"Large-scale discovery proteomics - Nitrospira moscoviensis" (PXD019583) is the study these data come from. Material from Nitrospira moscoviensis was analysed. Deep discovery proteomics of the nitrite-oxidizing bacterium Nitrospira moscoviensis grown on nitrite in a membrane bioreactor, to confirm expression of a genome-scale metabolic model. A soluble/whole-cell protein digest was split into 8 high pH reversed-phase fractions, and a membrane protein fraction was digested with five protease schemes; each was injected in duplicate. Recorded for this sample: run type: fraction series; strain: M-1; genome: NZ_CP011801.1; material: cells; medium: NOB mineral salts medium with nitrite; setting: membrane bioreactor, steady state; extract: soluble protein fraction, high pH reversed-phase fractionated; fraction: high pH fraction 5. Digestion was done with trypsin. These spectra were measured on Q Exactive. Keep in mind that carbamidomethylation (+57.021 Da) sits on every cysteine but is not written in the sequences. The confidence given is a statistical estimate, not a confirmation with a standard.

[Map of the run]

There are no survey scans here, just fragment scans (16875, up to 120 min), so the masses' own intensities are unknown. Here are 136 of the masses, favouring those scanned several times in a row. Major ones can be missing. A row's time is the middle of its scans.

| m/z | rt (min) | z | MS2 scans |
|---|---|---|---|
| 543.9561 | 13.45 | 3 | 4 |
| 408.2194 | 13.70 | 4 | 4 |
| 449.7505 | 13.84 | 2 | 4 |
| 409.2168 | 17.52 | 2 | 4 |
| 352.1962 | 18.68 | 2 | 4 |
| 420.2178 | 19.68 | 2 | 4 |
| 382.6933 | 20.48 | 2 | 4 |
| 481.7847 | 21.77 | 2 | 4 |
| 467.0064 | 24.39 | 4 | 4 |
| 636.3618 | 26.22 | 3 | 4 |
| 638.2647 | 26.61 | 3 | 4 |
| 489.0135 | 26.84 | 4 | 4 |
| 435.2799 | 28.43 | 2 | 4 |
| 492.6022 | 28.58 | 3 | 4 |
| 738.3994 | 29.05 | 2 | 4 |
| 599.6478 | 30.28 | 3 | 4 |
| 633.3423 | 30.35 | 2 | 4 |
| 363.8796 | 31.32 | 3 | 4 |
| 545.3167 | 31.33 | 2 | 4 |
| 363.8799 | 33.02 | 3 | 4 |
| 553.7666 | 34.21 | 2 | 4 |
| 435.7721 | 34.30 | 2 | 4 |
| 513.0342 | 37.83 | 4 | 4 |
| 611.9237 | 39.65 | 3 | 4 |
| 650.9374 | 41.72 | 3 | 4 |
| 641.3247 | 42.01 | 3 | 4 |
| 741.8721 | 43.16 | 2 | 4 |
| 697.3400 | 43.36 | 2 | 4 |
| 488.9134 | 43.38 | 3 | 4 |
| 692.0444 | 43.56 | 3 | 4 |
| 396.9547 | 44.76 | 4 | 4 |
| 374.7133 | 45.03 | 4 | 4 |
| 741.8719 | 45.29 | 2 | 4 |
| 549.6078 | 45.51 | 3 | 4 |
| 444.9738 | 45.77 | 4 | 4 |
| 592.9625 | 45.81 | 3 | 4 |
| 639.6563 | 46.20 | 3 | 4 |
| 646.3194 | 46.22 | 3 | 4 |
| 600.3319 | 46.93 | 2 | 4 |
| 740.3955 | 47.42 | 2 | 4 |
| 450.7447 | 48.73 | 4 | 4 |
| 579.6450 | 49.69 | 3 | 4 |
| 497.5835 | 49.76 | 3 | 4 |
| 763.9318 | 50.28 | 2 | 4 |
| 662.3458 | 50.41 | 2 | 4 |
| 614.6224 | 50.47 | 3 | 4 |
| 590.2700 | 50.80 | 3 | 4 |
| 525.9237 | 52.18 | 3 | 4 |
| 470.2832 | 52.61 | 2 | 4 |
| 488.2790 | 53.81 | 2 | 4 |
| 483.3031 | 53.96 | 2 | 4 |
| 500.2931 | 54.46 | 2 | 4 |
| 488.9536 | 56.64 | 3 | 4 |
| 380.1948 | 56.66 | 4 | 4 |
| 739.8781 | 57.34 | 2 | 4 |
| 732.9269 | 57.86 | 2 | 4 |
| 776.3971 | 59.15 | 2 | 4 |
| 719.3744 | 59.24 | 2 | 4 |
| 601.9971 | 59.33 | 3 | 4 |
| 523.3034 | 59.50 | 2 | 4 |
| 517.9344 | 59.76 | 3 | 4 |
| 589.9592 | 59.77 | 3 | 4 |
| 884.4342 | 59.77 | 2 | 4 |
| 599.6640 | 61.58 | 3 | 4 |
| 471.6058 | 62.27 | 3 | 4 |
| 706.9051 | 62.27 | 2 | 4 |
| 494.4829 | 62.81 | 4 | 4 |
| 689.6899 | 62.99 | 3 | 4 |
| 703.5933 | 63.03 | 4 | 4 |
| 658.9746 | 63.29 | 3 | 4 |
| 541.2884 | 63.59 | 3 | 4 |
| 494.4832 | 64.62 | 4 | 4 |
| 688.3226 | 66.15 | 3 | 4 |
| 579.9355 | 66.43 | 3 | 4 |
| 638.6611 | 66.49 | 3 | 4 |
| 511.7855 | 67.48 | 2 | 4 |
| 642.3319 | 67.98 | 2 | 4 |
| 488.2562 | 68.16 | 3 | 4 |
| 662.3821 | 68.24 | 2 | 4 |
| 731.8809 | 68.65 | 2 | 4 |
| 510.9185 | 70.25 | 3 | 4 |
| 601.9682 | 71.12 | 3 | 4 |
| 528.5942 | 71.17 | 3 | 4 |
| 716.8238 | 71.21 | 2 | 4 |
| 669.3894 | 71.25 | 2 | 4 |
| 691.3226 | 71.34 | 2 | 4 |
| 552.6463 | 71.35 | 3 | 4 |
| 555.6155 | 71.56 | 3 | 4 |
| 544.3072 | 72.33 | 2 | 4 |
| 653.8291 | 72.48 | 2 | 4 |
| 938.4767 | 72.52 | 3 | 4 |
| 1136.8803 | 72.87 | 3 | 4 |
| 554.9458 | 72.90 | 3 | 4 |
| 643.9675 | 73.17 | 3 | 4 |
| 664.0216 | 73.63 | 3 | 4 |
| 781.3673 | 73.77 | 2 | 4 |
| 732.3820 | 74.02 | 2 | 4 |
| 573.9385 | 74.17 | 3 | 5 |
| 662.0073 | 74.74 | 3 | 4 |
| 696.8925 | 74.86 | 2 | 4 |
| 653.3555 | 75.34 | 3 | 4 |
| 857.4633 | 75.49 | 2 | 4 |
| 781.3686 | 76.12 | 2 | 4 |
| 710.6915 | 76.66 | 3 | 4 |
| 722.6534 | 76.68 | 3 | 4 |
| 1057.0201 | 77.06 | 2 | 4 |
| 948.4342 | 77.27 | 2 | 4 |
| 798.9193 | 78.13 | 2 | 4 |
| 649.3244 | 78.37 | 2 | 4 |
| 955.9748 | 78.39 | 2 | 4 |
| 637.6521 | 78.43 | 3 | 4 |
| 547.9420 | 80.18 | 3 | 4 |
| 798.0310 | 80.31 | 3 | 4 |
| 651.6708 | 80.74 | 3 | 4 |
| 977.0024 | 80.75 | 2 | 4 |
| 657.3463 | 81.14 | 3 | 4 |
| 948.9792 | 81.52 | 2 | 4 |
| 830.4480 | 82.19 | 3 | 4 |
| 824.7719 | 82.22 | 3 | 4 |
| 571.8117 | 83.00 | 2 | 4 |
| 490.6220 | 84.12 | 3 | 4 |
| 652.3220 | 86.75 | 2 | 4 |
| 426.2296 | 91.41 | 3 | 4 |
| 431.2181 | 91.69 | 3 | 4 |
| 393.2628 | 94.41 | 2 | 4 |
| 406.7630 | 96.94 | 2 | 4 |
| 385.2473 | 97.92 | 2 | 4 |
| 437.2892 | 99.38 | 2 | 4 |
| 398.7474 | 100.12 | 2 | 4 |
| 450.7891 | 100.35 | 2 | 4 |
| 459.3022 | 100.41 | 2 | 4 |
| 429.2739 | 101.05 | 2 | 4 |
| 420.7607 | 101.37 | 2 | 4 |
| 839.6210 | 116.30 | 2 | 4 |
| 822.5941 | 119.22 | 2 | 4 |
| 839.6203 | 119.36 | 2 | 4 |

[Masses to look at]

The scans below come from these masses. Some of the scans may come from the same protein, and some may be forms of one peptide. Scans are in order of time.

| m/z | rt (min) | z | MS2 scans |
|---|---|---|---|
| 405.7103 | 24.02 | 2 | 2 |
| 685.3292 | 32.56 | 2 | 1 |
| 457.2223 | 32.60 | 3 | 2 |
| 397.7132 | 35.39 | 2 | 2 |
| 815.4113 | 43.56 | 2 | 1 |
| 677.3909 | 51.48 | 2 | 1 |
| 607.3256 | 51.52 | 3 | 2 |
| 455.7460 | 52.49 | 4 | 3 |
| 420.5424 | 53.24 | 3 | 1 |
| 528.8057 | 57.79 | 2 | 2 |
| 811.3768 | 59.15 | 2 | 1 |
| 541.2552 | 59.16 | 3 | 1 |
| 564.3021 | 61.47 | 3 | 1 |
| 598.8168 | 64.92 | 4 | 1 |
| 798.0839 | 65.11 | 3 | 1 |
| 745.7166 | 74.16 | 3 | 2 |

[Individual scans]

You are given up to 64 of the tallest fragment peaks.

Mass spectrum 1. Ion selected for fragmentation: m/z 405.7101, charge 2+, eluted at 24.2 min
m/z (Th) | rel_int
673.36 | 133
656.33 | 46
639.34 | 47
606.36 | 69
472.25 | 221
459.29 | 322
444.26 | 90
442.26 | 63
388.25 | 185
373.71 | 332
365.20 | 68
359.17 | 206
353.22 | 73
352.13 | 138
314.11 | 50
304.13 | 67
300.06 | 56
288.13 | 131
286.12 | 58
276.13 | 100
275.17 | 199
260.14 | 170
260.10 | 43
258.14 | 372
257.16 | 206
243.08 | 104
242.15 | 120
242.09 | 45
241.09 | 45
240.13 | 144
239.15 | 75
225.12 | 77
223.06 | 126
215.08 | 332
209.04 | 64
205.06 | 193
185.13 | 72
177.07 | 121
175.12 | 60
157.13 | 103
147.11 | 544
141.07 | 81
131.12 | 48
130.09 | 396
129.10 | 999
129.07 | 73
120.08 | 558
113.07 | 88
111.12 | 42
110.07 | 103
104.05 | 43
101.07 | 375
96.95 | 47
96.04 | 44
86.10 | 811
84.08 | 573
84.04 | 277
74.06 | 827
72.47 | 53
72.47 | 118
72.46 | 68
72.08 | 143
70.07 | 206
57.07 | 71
Explained peaks: 147.11 is y1 | 275.17 is y2 | 388.25 is y3 | 459.29 is y4 | 606.36 is y5 | 205.06 is b2 | 352.13 is b3 | 129.10 is y1-H2O | 130.09 is y1-NH3 | 257.16 is y2-H2O | 258.14 is y2-NH3 | 442.26 is y4-NH3 | 141.07 is b2-CH4SO | 288.13 is b3-CH4SO | 359.17 is b4-CH4SO | 472.25 is b5-CH4SO | 177.07 is a2 | 373.71 is parent-CH4SO^2+ | 276.13 is internal-GFA | 84.04 is Q-NH3 immonium | 84.08 is K-NH3 immonium | 86.10 is L/I immonium | 101.07 is Q immonium | 104.05 is M immonium | 120.08 is F immonium
Interpretation: M[Oxidation]GFALQK (confidence 99%)
Protein: Elongation factor G (fusA, A0A0K2G9I2)

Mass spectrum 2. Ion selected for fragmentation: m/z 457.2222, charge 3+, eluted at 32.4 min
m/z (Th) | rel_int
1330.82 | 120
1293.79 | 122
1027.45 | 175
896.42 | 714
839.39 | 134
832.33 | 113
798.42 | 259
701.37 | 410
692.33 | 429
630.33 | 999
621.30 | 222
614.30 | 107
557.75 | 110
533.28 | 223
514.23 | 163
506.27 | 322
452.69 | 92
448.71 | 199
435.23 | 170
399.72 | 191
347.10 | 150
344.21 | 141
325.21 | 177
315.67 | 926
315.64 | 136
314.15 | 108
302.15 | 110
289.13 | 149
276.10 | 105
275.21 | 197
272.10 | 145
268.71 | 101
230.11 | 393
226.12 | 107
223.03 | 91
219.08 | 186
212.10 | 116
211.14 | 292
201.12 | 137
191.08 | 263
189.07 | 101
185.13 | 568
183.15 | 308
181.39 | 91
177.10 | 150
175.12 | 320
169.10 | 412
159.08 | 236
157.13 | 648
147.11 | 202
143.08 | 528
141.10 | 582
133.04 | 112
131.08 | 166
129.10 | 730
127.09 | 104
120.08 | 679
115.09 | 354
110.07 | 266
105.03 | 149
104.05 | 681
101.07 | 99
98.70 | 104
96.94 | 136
Explained peaks: 147.11 is y1 | 275.21 is y2 | 435.23 is y3 | 506.27 is y4 | 621.30 is y5 | 692.33 is y6 | 896.42 is y8 | 448.71 is y8^2+ | 1027.45 is y9 | 557.75 is y10^2+ | 185.13 is b2 | 129.10 is y1-H2O | 302.15 is y5-H2O^2+ | 157.13 is a2 | 212.10 is internal-AAS-H2O | 230.11 is internal-AAS | 276.10 is internal-SMG | 347.10 is internal-DAC | 104.05 is M immonium | 120.08 is F immonium | 133.04 is C(cam) immonium
Interpretation: IAASMGFADACKK (confidence 99%)
Protein: Elongation factor G (fusA, A0A0K2G9I2)

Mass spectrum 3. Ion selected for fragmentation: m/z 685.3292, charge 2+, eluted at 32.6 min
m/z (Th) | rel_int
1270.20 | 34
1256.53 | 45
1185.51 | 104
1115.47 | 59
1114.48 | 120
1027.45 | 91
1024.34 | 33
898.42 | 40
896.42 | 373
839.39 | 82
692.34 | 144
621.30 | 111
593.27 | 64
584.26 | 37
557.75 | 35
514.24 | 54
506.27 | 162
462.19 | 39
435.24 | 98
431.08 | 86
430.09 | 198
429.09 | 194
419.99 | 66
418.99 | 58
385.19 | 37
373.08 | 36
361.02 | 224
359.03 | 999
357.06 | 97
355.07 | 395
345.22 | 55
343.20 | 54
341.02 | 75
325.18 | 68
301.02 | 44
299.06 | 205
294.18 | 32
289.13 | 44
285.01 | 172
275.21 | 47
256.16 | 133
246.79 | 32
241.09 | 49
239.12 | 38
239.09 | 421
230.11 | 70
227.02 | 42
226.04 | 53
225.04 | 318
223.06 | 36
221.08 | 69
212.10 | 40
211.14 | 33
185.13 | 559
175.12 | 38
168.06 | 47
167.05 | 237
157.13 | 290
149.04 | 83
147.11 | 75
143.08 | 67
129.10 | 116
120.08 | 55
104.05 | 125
The same neutral mass as scan 2, in a different charge state and at about the same time. Recurring here: that scan's y2, y3, y4, y5, y6, y8, y9 and y10^2+.
Explained peaks: 147.11 is y1 | 275.21 is y2 | 435.24 is y3 | 506.27 is y4 | 621.30 is y5 | 692.34 is y6 | 839.39 is y7 | 896.42 is y8 | 1027.45 is y9 | 514.24 is y9^2+ | 1114.48 is y10 | 557.75 is y10^2+ | 593.27 is y11^2+ | 185.13 is b2 | 256.16 is b3 | 343.20 is b4 | 129.10 is y1-H2O | 584.26 is y11-H2O^2+ | 325.18 is b4-H2O | 157.13 is a2 | 212.10 is internal-AAS-H2O | 230.11 is internal-AAS | 104.05 is M immonium | 120.08 is F immonium
Interpretation: IAASMGFADACKK (confidence 99%)
Protein: Elongation factor G (fusA, A0A0K2G9I2)

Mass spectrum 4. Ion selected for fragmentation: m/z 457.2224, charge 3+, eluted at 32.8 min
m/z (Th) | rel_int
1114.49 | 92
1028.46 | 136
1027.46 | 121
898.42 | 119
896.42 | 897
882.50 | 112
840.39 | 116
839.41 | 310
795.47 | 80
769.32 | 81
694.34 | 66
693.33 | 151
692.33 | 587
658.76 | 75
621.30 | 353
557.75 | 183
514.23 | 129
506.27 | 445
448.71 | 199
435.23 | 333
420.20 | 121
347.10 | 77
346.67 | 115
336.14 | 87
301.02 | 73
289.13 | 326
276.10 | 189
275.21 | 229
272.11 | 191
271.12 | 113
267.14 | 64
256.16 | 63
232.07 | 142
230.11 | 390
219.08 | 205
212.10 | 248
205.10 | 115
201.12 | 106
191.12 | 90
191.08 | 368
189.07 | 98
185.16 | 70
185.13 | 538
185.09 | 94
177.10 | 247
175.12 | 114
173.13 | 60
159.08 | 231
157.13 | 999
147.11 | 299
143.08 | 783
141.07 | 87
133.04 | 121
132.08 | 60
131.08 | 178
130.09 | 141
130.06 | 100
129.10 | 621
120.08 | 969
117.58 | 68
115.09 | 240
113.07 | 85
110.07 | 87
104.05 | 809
Same precursor as scan 2 and at about the same time. Shared peaks include that scan's y3, y4, y5, y6, y8, y8^2+, y9 and y10^2+.
Explained peaks: 147.11 is y1 | 275.21 is y2 | 435.23 is y3 | 506.27 is y4 | 621.30 is y5 | 692.33 is y6 | 346.67 is y6^2+ | 839.41 is y7 | 420.20 is y7^2+ | 896.42 is y8 | 448.71 is y8^2+ | 1027.46 is y9 | 514.23 is y9^2+ | 1114.49 is y10 | 557.75 is y10^2+ | 185.13 is b2 | 256.16 is b3 | 129.10 is y1-H2O | 130.09 is y1-NH3 | 157.13 is a2 | 115.09 is internal-AA-CO | 131.08 is internal-AS-CO | 141.07 is internal-AS-H2O | 143.08 is internal-AA | 159.08 is internal-AS | 177.10 is internal-GF-CO | 189.07 is internal-MG | 191.08 is internal-SM-CO | 205.10 is internal-GF | 212.10 is internal-AAS-H2O | 219.08 is internal-SM | 230.11 is internal-AAS | 232.07 is internal-AC | 276.10 is internal-SMG | 289.13 is internal-CK | 336.14 is internal-MGF | 347.10 is internal-DAC | 104.05 is M immonium | 120.08 is F immonium | 133.04 is C(cam) immonium | 1028.46 is y9 13C
Interpretation: IAASMGFADACKK (confidence 99%)
Protein: Elongation factor G (fusA, A0A0K2G9I2)

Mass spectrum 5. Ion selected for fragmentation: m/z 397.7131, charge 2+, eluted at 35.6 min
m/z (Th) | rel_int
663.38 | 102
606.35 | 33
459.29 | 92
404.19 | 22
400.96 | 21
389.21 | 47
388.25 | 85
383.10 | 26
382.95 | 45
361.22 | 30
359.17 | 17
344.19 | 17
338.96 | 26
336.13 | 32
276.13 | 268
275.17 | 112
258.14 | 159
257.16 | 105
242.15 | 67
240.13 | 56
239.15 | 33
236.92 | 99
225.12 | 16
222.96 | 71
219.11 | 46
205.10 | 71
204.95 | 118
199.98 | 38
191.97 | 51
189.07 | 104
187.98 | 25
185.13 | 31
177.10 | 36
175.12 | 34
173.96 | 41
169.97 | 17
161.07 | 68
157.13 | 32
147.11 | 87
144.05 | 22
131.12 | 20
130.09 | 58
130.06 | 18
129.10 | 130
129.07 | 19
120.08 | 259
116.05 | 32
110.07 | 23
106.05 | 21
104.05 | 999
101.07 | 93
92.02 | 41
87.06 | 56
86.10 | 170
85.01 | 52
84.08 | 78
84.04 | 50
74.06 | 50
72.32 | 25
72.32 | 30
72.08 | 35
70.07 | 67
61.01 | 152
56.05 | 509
Compared with scan 1, this peptide measures about 15.99 Da lighter. The peaks in common include that scan's y1, y2, y3, y4 and y5. Shifted by that mass: scan 1's b2 to 189.07, b3 to 336.13.
Explained peaks: 147.11 is y1 | 275.17 is y2 | 388.25 is y3 | 459.29 is y4 | 606.35 is y5 | 663.38 is y6 | 189.07 is b2 | 336.13 is b3 | 129.10 is y1-H2O | 130.09 is y1-NH3 | 257.16 is y2-H2O | 258.14 is y2-NH3 | 161.07 is a2 | 157.13 is internal-AL-CO | 177.10 is internal-GF-CO | 185.13 is internal-AL | 205.10 is internal-GF | 219.11 is internal-FA | 242.15 is internal-LQ | 276.13 is internal-GFA | 389.21 is internal-GFAL | 84.04 is Q-NH3 immonium | 84.08 is K-NH3 immonium | 86.10 is L/I immonium | 101.07 is Q immonium | 104.05 is M immonium | 120.08 is F immonium
Interpretation: MGFALQK (confidence 99%)
Protein: Elongation factor G (fusA, A0A0K2G9I2)

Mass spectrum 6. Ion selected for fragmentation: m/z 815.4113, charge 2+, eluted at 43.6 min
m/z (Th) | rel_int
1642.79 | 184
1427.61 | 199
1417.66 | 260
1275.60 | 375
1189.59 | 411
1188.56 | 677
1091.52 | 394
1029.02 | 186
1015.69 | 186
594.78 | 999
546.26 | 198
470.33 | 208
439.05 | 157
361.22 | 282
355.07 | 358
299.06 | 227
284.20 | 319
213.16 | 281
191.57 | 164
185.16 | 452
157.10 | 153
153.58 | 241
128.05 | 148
Explained peaks: 361.22 is y3 | 546.26 is y10^2+ | 1188.56 is y11 | 594.78 is y11^2+ | 1417.66 is y14 | 213.16 is b2 | 284.20 is b3 | 185.16 is a2
Interpretation: IVAASPPTMQGTDVSR (confidence 90%)
Protein: Histidine kinase (NITMOv2_0461, A0A0K2G8H5)

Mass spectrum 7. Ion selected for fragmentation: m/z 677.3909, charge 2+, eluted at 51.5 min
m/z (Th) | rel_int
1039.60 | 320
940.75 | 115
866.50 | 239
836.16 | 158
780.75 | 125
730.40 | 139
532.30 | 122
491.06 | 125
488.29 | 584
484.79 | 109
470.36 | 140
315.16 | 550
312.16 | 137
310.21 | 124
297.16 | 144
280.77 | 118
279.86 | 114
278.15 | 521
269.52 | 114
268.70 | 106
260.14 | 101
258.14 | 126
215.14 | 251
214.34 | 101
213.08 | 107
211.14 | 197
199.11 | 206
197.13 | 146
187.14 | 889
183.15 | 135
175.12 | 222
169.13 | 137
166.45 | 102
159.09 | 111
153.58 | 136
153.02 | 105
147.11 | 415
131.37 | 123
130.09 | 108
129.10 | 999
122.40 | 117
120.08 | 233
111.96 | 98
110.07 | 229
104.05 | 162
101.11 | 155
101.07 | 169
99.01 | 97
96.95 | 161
Explained peaks: 147.11 is y1 | 278.15 is y2 | 488.29 is y4 | 730.40 is y6 | 315.16 is b3 | 866.50 is b8 | 129.10 is y1-H2O | 130.09 is y1-NH3 | 260.14 is y2-H2O | 297.16 is b3-H2O | 101.11 is a1 | 310.21 is internal-PVL | 312.16 is internal-DPV | 104.05 is M immonium
Interpretation: KADPVLLEPIMK (confidence 90%)
Protein: Elongation factor G (fusA, A0A0K2G9I2)

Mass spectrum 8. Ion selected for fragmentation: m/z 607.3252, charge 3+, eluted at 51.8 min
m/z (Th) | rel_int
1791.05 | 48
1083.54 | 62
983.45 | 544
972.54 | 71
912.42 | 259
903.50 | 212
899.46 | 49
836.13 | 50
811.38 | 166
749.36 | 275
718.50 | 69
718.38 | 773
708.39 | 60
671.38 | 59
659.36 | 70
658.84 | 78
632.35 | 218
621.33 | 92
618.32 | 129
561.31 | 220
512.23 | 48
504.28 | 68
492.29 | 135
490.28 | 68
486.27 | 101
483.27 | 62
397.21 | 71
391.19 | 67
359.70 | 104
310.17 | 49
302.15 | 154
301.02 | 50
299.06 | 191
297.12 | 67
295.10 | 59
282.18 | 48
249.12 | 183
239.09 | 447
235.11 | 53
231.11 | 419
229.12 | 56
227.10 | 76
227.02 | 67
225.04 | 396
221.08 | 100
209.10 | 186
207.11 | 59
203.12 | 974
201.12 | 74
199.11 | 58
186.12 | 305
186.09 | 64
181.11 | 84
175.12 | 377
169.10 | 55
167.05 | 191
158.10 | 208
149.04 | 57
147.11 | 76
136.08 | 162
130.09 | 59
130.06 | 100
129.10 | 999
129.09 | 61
Explained peaks: 175.12 is y1 | 492.29 is y4 | 621.33 is y5 | 718.38 is y6 | 359.70 is y6^2+ | 903.50 is y8 | 658.84 is y12^2+ | 708.39 is y13^2+ | 504.28 is b4 | 486.27 is b4-H2O | 899.46 is b8-H2O | 249.12 is a2 | 397.21 is internal-PEVA
Interpretation: EFKVEANVGKPEVAFR (confidence 90%)
Protein: Elongation factor G (fusA, A0A0K2G9I2)
Probably co-isolated: MVAYMNITDR/2 at m/z 607.28, with 231.11 is b2 | 302.15 is b3 | 391.19 is y3 | 618.32 is y5 | 749.36 is y6 | 912.42 is y7 | 983.45 is y8

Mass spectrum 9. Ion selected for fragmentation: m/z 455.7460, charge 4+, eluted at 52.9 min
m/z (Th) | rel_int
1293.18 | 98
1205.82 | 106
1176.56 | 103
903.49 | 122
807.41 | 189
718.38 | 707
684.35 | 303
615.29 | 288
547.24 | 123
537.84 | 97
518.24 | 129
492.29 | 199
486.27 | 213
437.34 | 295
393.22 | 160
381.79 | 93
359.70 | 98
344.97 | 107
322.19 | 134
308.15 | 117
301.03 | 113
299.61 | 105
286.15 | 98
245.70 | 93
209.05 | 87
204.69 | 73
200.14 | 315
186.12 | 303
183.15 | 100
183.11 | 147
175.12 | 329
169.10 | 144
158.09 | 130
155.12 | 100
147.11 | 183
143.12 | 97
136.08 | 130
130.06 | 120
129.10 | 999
The same neutral mass as scan 8, in a different charge state. The peaks in common include scan 8's y1, y4, y6, y6^2+ and y8.
Explained peaks: 175.12 is y1 | 322.19 is y2 | 393.22 is y3 | 492.29 is y4 | 718.38 is y6 | 359.70 is y6^2+ | 903.49 is y8 | 158.09 is y1-NH3 | 486.27 is b4-H2O
Interpretation: EFKVEANVGKPEVAFR (confidence 90%)
Protein: Elongation factor G (fusA, A0A0K2G9I2)

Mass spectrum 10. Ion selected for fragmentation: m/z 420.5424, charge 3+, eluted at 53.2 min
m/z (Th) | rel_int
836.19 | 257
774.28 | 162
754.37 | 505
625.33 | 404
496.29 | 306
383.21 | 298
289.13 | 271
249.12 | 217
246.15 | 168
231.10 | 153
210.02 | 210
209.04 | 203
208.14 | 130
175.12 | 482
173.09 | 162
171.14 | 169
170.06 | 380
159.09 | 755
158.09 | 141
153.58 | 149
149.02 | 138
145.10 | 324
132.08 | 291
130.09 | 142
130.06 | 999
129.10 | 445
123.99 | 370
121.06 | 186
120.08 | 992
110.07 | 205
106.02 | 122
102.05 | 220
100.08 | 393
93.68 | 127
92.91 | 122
Explained peaks: 175.12 is y1 | 246.15 is y2 | 383.21 is y3 | 496.29 is y4 | 625.33 is y5 | 754.37 is y6 | 173.09 is b2 | 158.09 is y1-NH3 | 145.10 is a2 | 102.05 is E immonium | 110.07 is H immonium | 120.08 is F immonium | 159.09 is W immonium
Interpretation: ATWFEEIHAR (confidence 99%)
Protein: Histidine kinase (NITMOv2_0461, A0A0K2G8H5)

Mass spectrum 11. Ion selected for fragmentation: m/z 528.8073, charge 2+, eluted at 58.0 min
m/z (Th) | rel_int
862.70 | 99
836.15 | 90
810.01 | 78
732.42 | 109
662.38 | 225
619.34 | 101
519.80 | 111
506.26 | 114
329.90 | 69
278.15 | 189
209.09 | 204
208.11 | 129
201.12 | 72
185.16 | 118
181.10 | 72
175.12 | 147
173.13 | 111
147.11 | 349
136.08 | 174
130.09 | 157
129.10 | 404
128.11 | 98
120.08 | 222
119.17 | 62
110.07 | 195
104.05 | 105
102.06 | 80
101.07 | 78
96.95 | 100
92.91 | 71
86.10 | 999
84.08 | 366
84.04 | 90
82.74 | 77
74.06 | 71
Explained peaks: 147.11 is y1 | 278.15 is y2 | 506.26 is y4 | 619.34 is y5 | 732.42 is y6 | 129.10 is y1-H2O | 130.09 is y1-NH3 | 208.11 is b2-H2O | 209.09 is b2-NH3 | 662.38 is b6-H2O | 101.07 is a1 | 519.80 is parent-H2O^2+ | 84.04 is E-H2O immonium | 84.08 is K-NH3 immonium | 86.10 is L/I immonium | 102.06 is E immonium | 104.05 is M immonium
Interpretation: QPVLLEVMK (confidence 99%)
Protein: Elongation factor G (fusA, A0A0K2G9I2)

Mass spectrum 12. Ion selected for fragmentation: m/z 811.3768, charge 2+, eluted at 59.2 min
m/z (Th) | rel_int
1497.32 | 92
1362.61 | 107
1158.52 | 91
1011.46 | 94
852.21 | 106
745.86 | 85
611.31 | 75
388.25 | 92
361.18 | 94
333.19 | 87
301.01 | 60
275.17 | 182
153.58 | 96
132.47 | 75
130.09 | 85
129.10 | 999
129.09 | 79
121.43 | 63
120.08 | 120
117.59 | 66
Explained peaks: 275.17 is y3 | 388.25 is y4 | 1011.46 is y9 | 1158.52 is y10 | 1362.61 is y12 | 745.86 is y13^2+ | 129.10 is y1-H2O | 130.09 is y1-NH3 | 333.19 is internal-KGF | 120.08 is F immonium
Interpretation: MKGFFYDDETLGAK (confidence 90%)
Protein: Elongation factor G (fusA, A0A0K2G9I2)

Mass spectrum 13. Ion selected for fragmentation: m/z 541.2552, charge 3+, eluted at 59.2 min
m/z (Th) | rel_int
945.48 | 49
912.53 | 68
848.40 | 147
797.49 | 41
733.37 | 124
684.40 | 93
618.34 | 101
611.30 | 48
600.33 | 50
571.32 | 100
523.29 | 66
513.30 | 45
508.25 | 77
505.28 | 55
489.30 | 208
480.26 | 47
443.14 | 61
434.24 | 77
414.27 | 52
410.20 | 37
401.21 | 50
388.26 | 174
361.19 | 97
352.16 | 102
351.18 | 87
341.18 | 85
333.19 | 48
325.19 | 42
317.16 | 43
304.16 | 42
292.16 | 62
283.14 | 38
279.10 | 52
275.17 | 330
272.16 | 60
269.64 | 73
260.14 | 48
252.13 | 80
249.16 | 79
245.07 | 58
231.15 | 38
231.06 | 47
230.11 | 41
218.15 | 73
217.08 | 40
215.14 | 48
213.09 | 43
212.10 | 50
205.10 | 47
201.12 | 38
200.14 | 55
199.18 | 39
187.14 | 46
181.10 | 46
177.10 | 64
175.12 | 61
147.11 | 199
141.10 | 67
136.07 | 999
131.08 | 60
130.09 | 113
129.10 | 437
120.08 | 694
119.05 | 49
Explained peaks: 147.11 is y1 | 218.15 is y2 | 275.17 is y3 | 388.26 is y4 | 489.30 is y5 | 618.34 is y6 | 733.37 is y7 | 848.40 is y8 | 260.14 is b2 | 317.16 is b3 | 611.30 is b5 | 129.10 is y1-H2O | 130.09 is y1-NH3 | 200.14 is y2-H2O | 201.12 is y2-NH3 | 600.33 is y6-H2O | 177.10 is internal-GF-CO | 187.14 is internal-TL-CO | 205.10 is internal-GF | 215.14 is internal-TL | 217.08 is internal-DE-CO | 231.06 is internal-DD | 245.07 is internal-DE | 272.16 is internal-TLG | 279.10 is internal-YD | 333.19 is internal-KGF | 352.16 is internal-GFF | 480.26 is internal-KGFF | 120.08 is F immonium | 136.07 is Y immonium
Interpretation: MKGFFYDDETLGAK (confidence 99%)
Protein: Elongation factor G (fusA, A0A0K2G9I2)

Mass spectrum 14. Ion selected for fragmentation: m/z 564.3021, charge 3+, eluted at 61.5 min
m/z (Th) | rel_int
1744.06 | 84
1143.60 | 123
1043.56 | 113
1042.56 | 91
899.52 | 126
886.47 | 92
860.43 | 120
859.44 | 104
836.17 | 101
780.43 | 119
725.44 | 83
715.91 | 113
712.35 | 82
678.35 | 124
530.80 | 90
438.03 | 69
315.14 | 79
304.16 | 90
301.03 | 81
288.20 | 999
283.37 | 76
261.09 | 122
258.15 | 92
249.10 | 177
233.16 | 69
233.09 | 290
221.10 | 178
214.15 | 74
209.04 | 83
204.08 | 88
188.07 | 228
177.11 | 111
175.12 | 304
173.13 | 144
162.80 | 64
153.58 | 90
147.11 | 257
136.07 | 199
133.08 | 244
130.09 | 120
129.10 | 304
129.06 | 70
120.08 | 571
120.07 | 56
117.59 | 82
Explained peaks: 175.12 is y1 | 288.20 is y2 | 530.80 is y9^2+ | 715.91 is y13^2+ | 780.43 is y14^2+ | 261.09 is b2 | 1042.56 is y9-H2O | 1043.56 is y9-NH3 | 233.09 is a2 | 136.07 is Y immonium
Interpretation: METGVIAGYPLRDIR (confidence 90%)
Protein: Elongation factor G (fusA, A0A0K2G9I2)

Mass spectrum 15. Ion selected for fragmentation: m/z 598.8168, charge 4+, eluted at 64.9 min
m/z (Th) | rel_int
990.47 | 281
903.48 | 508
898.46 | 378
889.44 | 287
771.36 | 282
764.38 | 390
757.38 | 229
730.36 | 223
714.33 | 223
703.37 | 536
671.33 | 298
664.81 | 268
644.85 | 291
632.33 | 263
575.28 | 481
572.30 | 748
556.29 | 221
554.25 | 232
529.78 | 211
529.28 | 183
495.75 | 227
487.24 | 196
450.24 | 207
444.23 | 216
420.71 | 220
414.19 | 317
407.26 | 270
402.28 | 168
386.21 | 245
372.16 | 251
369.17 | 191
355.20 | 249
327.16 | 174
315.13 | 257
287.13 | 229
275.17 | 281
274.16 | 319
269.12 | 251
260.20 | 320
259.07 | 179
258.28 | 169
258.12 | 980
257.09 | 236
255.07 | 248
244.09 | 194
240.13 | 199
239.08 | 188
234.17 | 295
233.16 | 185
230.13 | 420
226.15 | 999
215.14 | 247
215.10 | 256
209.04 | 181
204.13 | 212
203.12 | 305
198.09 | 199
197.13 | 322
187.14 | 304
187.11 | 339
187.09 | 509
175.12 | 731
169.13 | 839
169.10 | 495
Explained peaks: 175.12 is y1 | 402.28 is y3 | 632.33 is y5 | 703.37 is y6 | 903.48 is y8 | 644.85 is y12^2+ | 575.28 is b5 | 889.44 is b8 | 990.47 is b9 | 495.75 is b9^2+ | 671.33 is b6-NH3 | 757.38 is b7-H2O | 487.24 is b9-NH3^2+ | 269.12 is internal-SAQ-H2O | 287.13 is internal-SAQ
Interpretation: RTESTLSNTLVSAQSLADDVKR selected as M+1 (confidence 90%)
Protein: Putative Cell division protein DivIVA (NITMOv2_0633, A0A0K2G888)

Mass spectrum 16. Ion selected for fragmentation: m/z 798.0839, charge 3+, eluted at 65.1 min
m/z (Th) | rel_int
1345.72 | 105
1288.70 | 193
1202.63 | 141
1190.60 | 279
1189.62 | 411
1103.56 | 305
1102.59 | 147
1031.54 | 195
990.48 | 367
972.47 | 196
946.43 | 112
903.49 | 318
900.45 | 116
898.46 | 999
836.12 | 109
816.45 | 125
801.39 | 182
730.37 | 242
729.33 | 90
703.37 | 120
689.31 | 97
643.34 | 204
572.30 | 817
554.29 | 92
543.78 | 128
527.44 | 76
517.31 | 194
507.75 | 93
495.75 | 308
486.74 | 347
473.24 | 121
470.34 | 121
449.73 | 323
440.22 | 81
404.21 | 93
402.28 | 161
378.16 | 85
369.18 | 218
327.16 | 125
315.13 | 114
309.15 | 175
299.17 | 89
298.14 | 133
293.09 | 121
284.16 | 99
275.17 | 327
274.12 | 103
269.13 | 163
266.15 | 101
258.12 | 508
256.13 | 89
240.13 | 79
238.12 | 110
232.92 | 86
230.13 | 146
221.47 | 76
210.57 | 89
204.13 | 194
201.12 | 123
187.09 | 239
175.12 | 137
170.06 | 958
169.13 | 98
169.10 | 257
Explained peaks: 175.12 is y1 | 402.28 is y3 | 517.31 is y4 | 703.37 is y6 | 816.45 is y7 | 903.49 is y8 | 1031.54 is y9 | 1102.59 is y10 | 1189.62 is y11 | 1288.70 is y12 | 990.48 is b9 | 495.75 is b9^2+ | 1103.56 is b10 | 1202.63 is b11 | 507.75 is y9-NH3^2+ | 972.47 is b9-H2O | 486.74 is b9-H2O^2+ | 543.78 is b10-NH3^2+
Interpretation: RTESTLSNTLVSAQSLADDVKR selected as M+1 (confidence 99%)
Protein: Putative Cell division protein DivIVA (NITMOv2_0633, A0A0K2G888)

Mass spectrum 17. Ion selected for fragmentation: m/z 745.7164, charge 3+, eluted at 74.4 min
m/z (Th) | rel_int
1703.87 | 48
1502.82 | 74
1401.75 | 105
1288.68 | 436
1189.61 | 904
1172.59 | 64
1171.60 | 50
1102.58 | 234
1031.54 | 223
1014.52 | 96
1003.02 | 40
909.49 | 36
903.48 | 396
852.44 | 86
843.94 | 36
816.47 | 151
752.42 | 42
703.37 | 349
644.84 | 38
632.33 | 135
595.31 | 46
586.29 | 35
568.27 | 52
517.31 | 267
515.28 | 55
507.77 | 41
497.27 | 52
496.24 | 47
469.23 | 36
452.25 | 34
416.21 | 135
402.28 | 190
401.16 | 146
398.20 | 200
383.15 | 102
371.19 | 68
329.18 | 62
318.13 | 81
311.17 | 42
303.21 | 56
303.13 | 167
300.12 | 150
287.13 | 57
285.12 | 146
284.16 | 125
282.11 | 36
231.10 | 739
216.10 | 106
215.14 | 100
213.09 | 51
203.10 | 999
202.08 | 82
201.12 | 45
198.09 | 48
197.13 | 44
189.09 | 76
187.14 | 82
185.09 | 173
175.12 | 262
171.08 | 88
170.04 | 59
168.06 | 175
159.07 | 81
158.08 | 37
Explained peaks: 175.12 is y1 | 303.21 is y2 | 402.28 is y3 | 517.31 is y4 | 632.33 is y5 | 703.37 is y6 | 903.48 is y8 | 452.25 is y8^2+ | 1031.54 is y9 | 1102.58 is y10 | 1189.61 is y11 | 595.31 is y11^2+ | 1288.68 is y12 | 644.84 is y12^2+ | 1401.75 is y13 | 1502.82 is y14 | 1703.87 is y16 | 852.44 is y16^2+ | 1003.02 is y19^2+ | 231.10 is b2 | 318.13 is b3 | 1014.52 is y9-NH3 | 507.77 is y9-NH3^2+ | 1171.60 is y11-H2O | 1172.59 is y11-NH3 | 843.94 is y16-NH3^2+ | 213.09 is b2-H2O | 300.12 is b3-H2O | 401.16 is b4-H2O | 203.10 is a2 | 159.07 is internal-SA | 171.08 is internal-ST-H2O | 187.14 is internal-TL-CO | 189.09 is internal-ST | 197.13 is internal-TL-H2O | 198.09 is internal-NT-H2O | 201.12 is internal-LS | 202.08 is internal-SN | 215.14 is internal-TL | 216.10 is internal-NT | 285.12 is internal-SNT-H2O | 287.13 is internal-SAQ | 303.13 is internal-SNT | 311.17 is internal-NTL-H2O | 329.18 is internal-NTL | 416.21 is internal-TLSN
Interpretation: TESTLSNTLVSAQSLADDVKR (confidence 99%)
Protein: Putative Cell division protein DivIVA (NITMOv2_0633, A0A0K2G888)

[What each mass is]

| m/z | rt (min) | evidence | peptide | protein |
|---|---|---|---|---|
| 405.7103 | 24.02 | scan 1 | M[Oxidation]GFALQK | fusA |
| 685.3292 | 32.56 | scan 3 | IAASMGFADACKK | fusA |
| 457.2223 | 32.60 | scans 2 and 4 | IAASMGFADACKK | fusA |
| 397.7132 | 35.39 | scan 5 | MGFALQK | fusA |
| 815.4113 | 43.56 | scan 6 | IVAASPPTMQGTDVSR | Histidine kinase (A0A0K2G8H5) |
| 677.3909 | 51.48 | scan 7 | KADPVLLEPIMK | fusA |
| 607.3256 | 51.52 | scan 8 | EFKVEANVGKPEVAFR | fusA |
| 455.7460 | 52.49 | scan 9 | EFKVEANVGKPEVAFR | fusA |
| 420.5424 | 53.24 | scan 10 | ATWFEEIHAR | Histidine kinase (A0A0K2G8H5) |
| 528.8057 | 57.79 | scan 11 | QPVLLEVMK | fusA |
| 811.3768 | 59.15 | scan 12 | MKGFFYDDETLGAK | fusA |
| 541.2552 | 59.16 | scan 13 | MKGFFYDDETLGAK | fusA |
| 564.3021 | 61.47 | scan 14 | METGVIAGYPLRDIR | fusA |
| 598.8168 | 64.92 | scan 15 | RTESTLSNTLVSAQSLADDVKR selected as M+1 | Putative Cell division protein DivIVA (A0A0K2G888) |
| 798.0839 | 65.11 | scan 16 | RTESTLSNTLVSAQSLADDVKR selected as M+1 | Putative Cell division protein DivIVA (A0A0K2G888) |
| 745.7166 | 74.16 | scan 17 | TESTLSNTLVSAQSLADDVKR | Putative Cell division protein DivIVA (A0A0K2G888) |

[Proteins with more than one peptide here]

- Scans 1, 2, 3, 4, 5, 7, 8, 9, 11, 12, 13 and 14: 7 peptides of Elongation factor G (fusA, A0A0K2G9I2). These scans cover residues 181-194, 394-402, 423-429, 468-483, 549-563 and 583-606 of its 693 residues.
- Scans 6 and 10: 2 peptides of Histidine kinase (NITMOv2_0461, A0A0K2G8H5). These scans cover residues 107-132 of its 844 residues.
- Scans 15, 16 and 17: 2 peptides of Putative Cell division protein DivIVA (NITMOv2_0633, A0A0K2G888). These scans cover residues 66-87 of its 174 residues.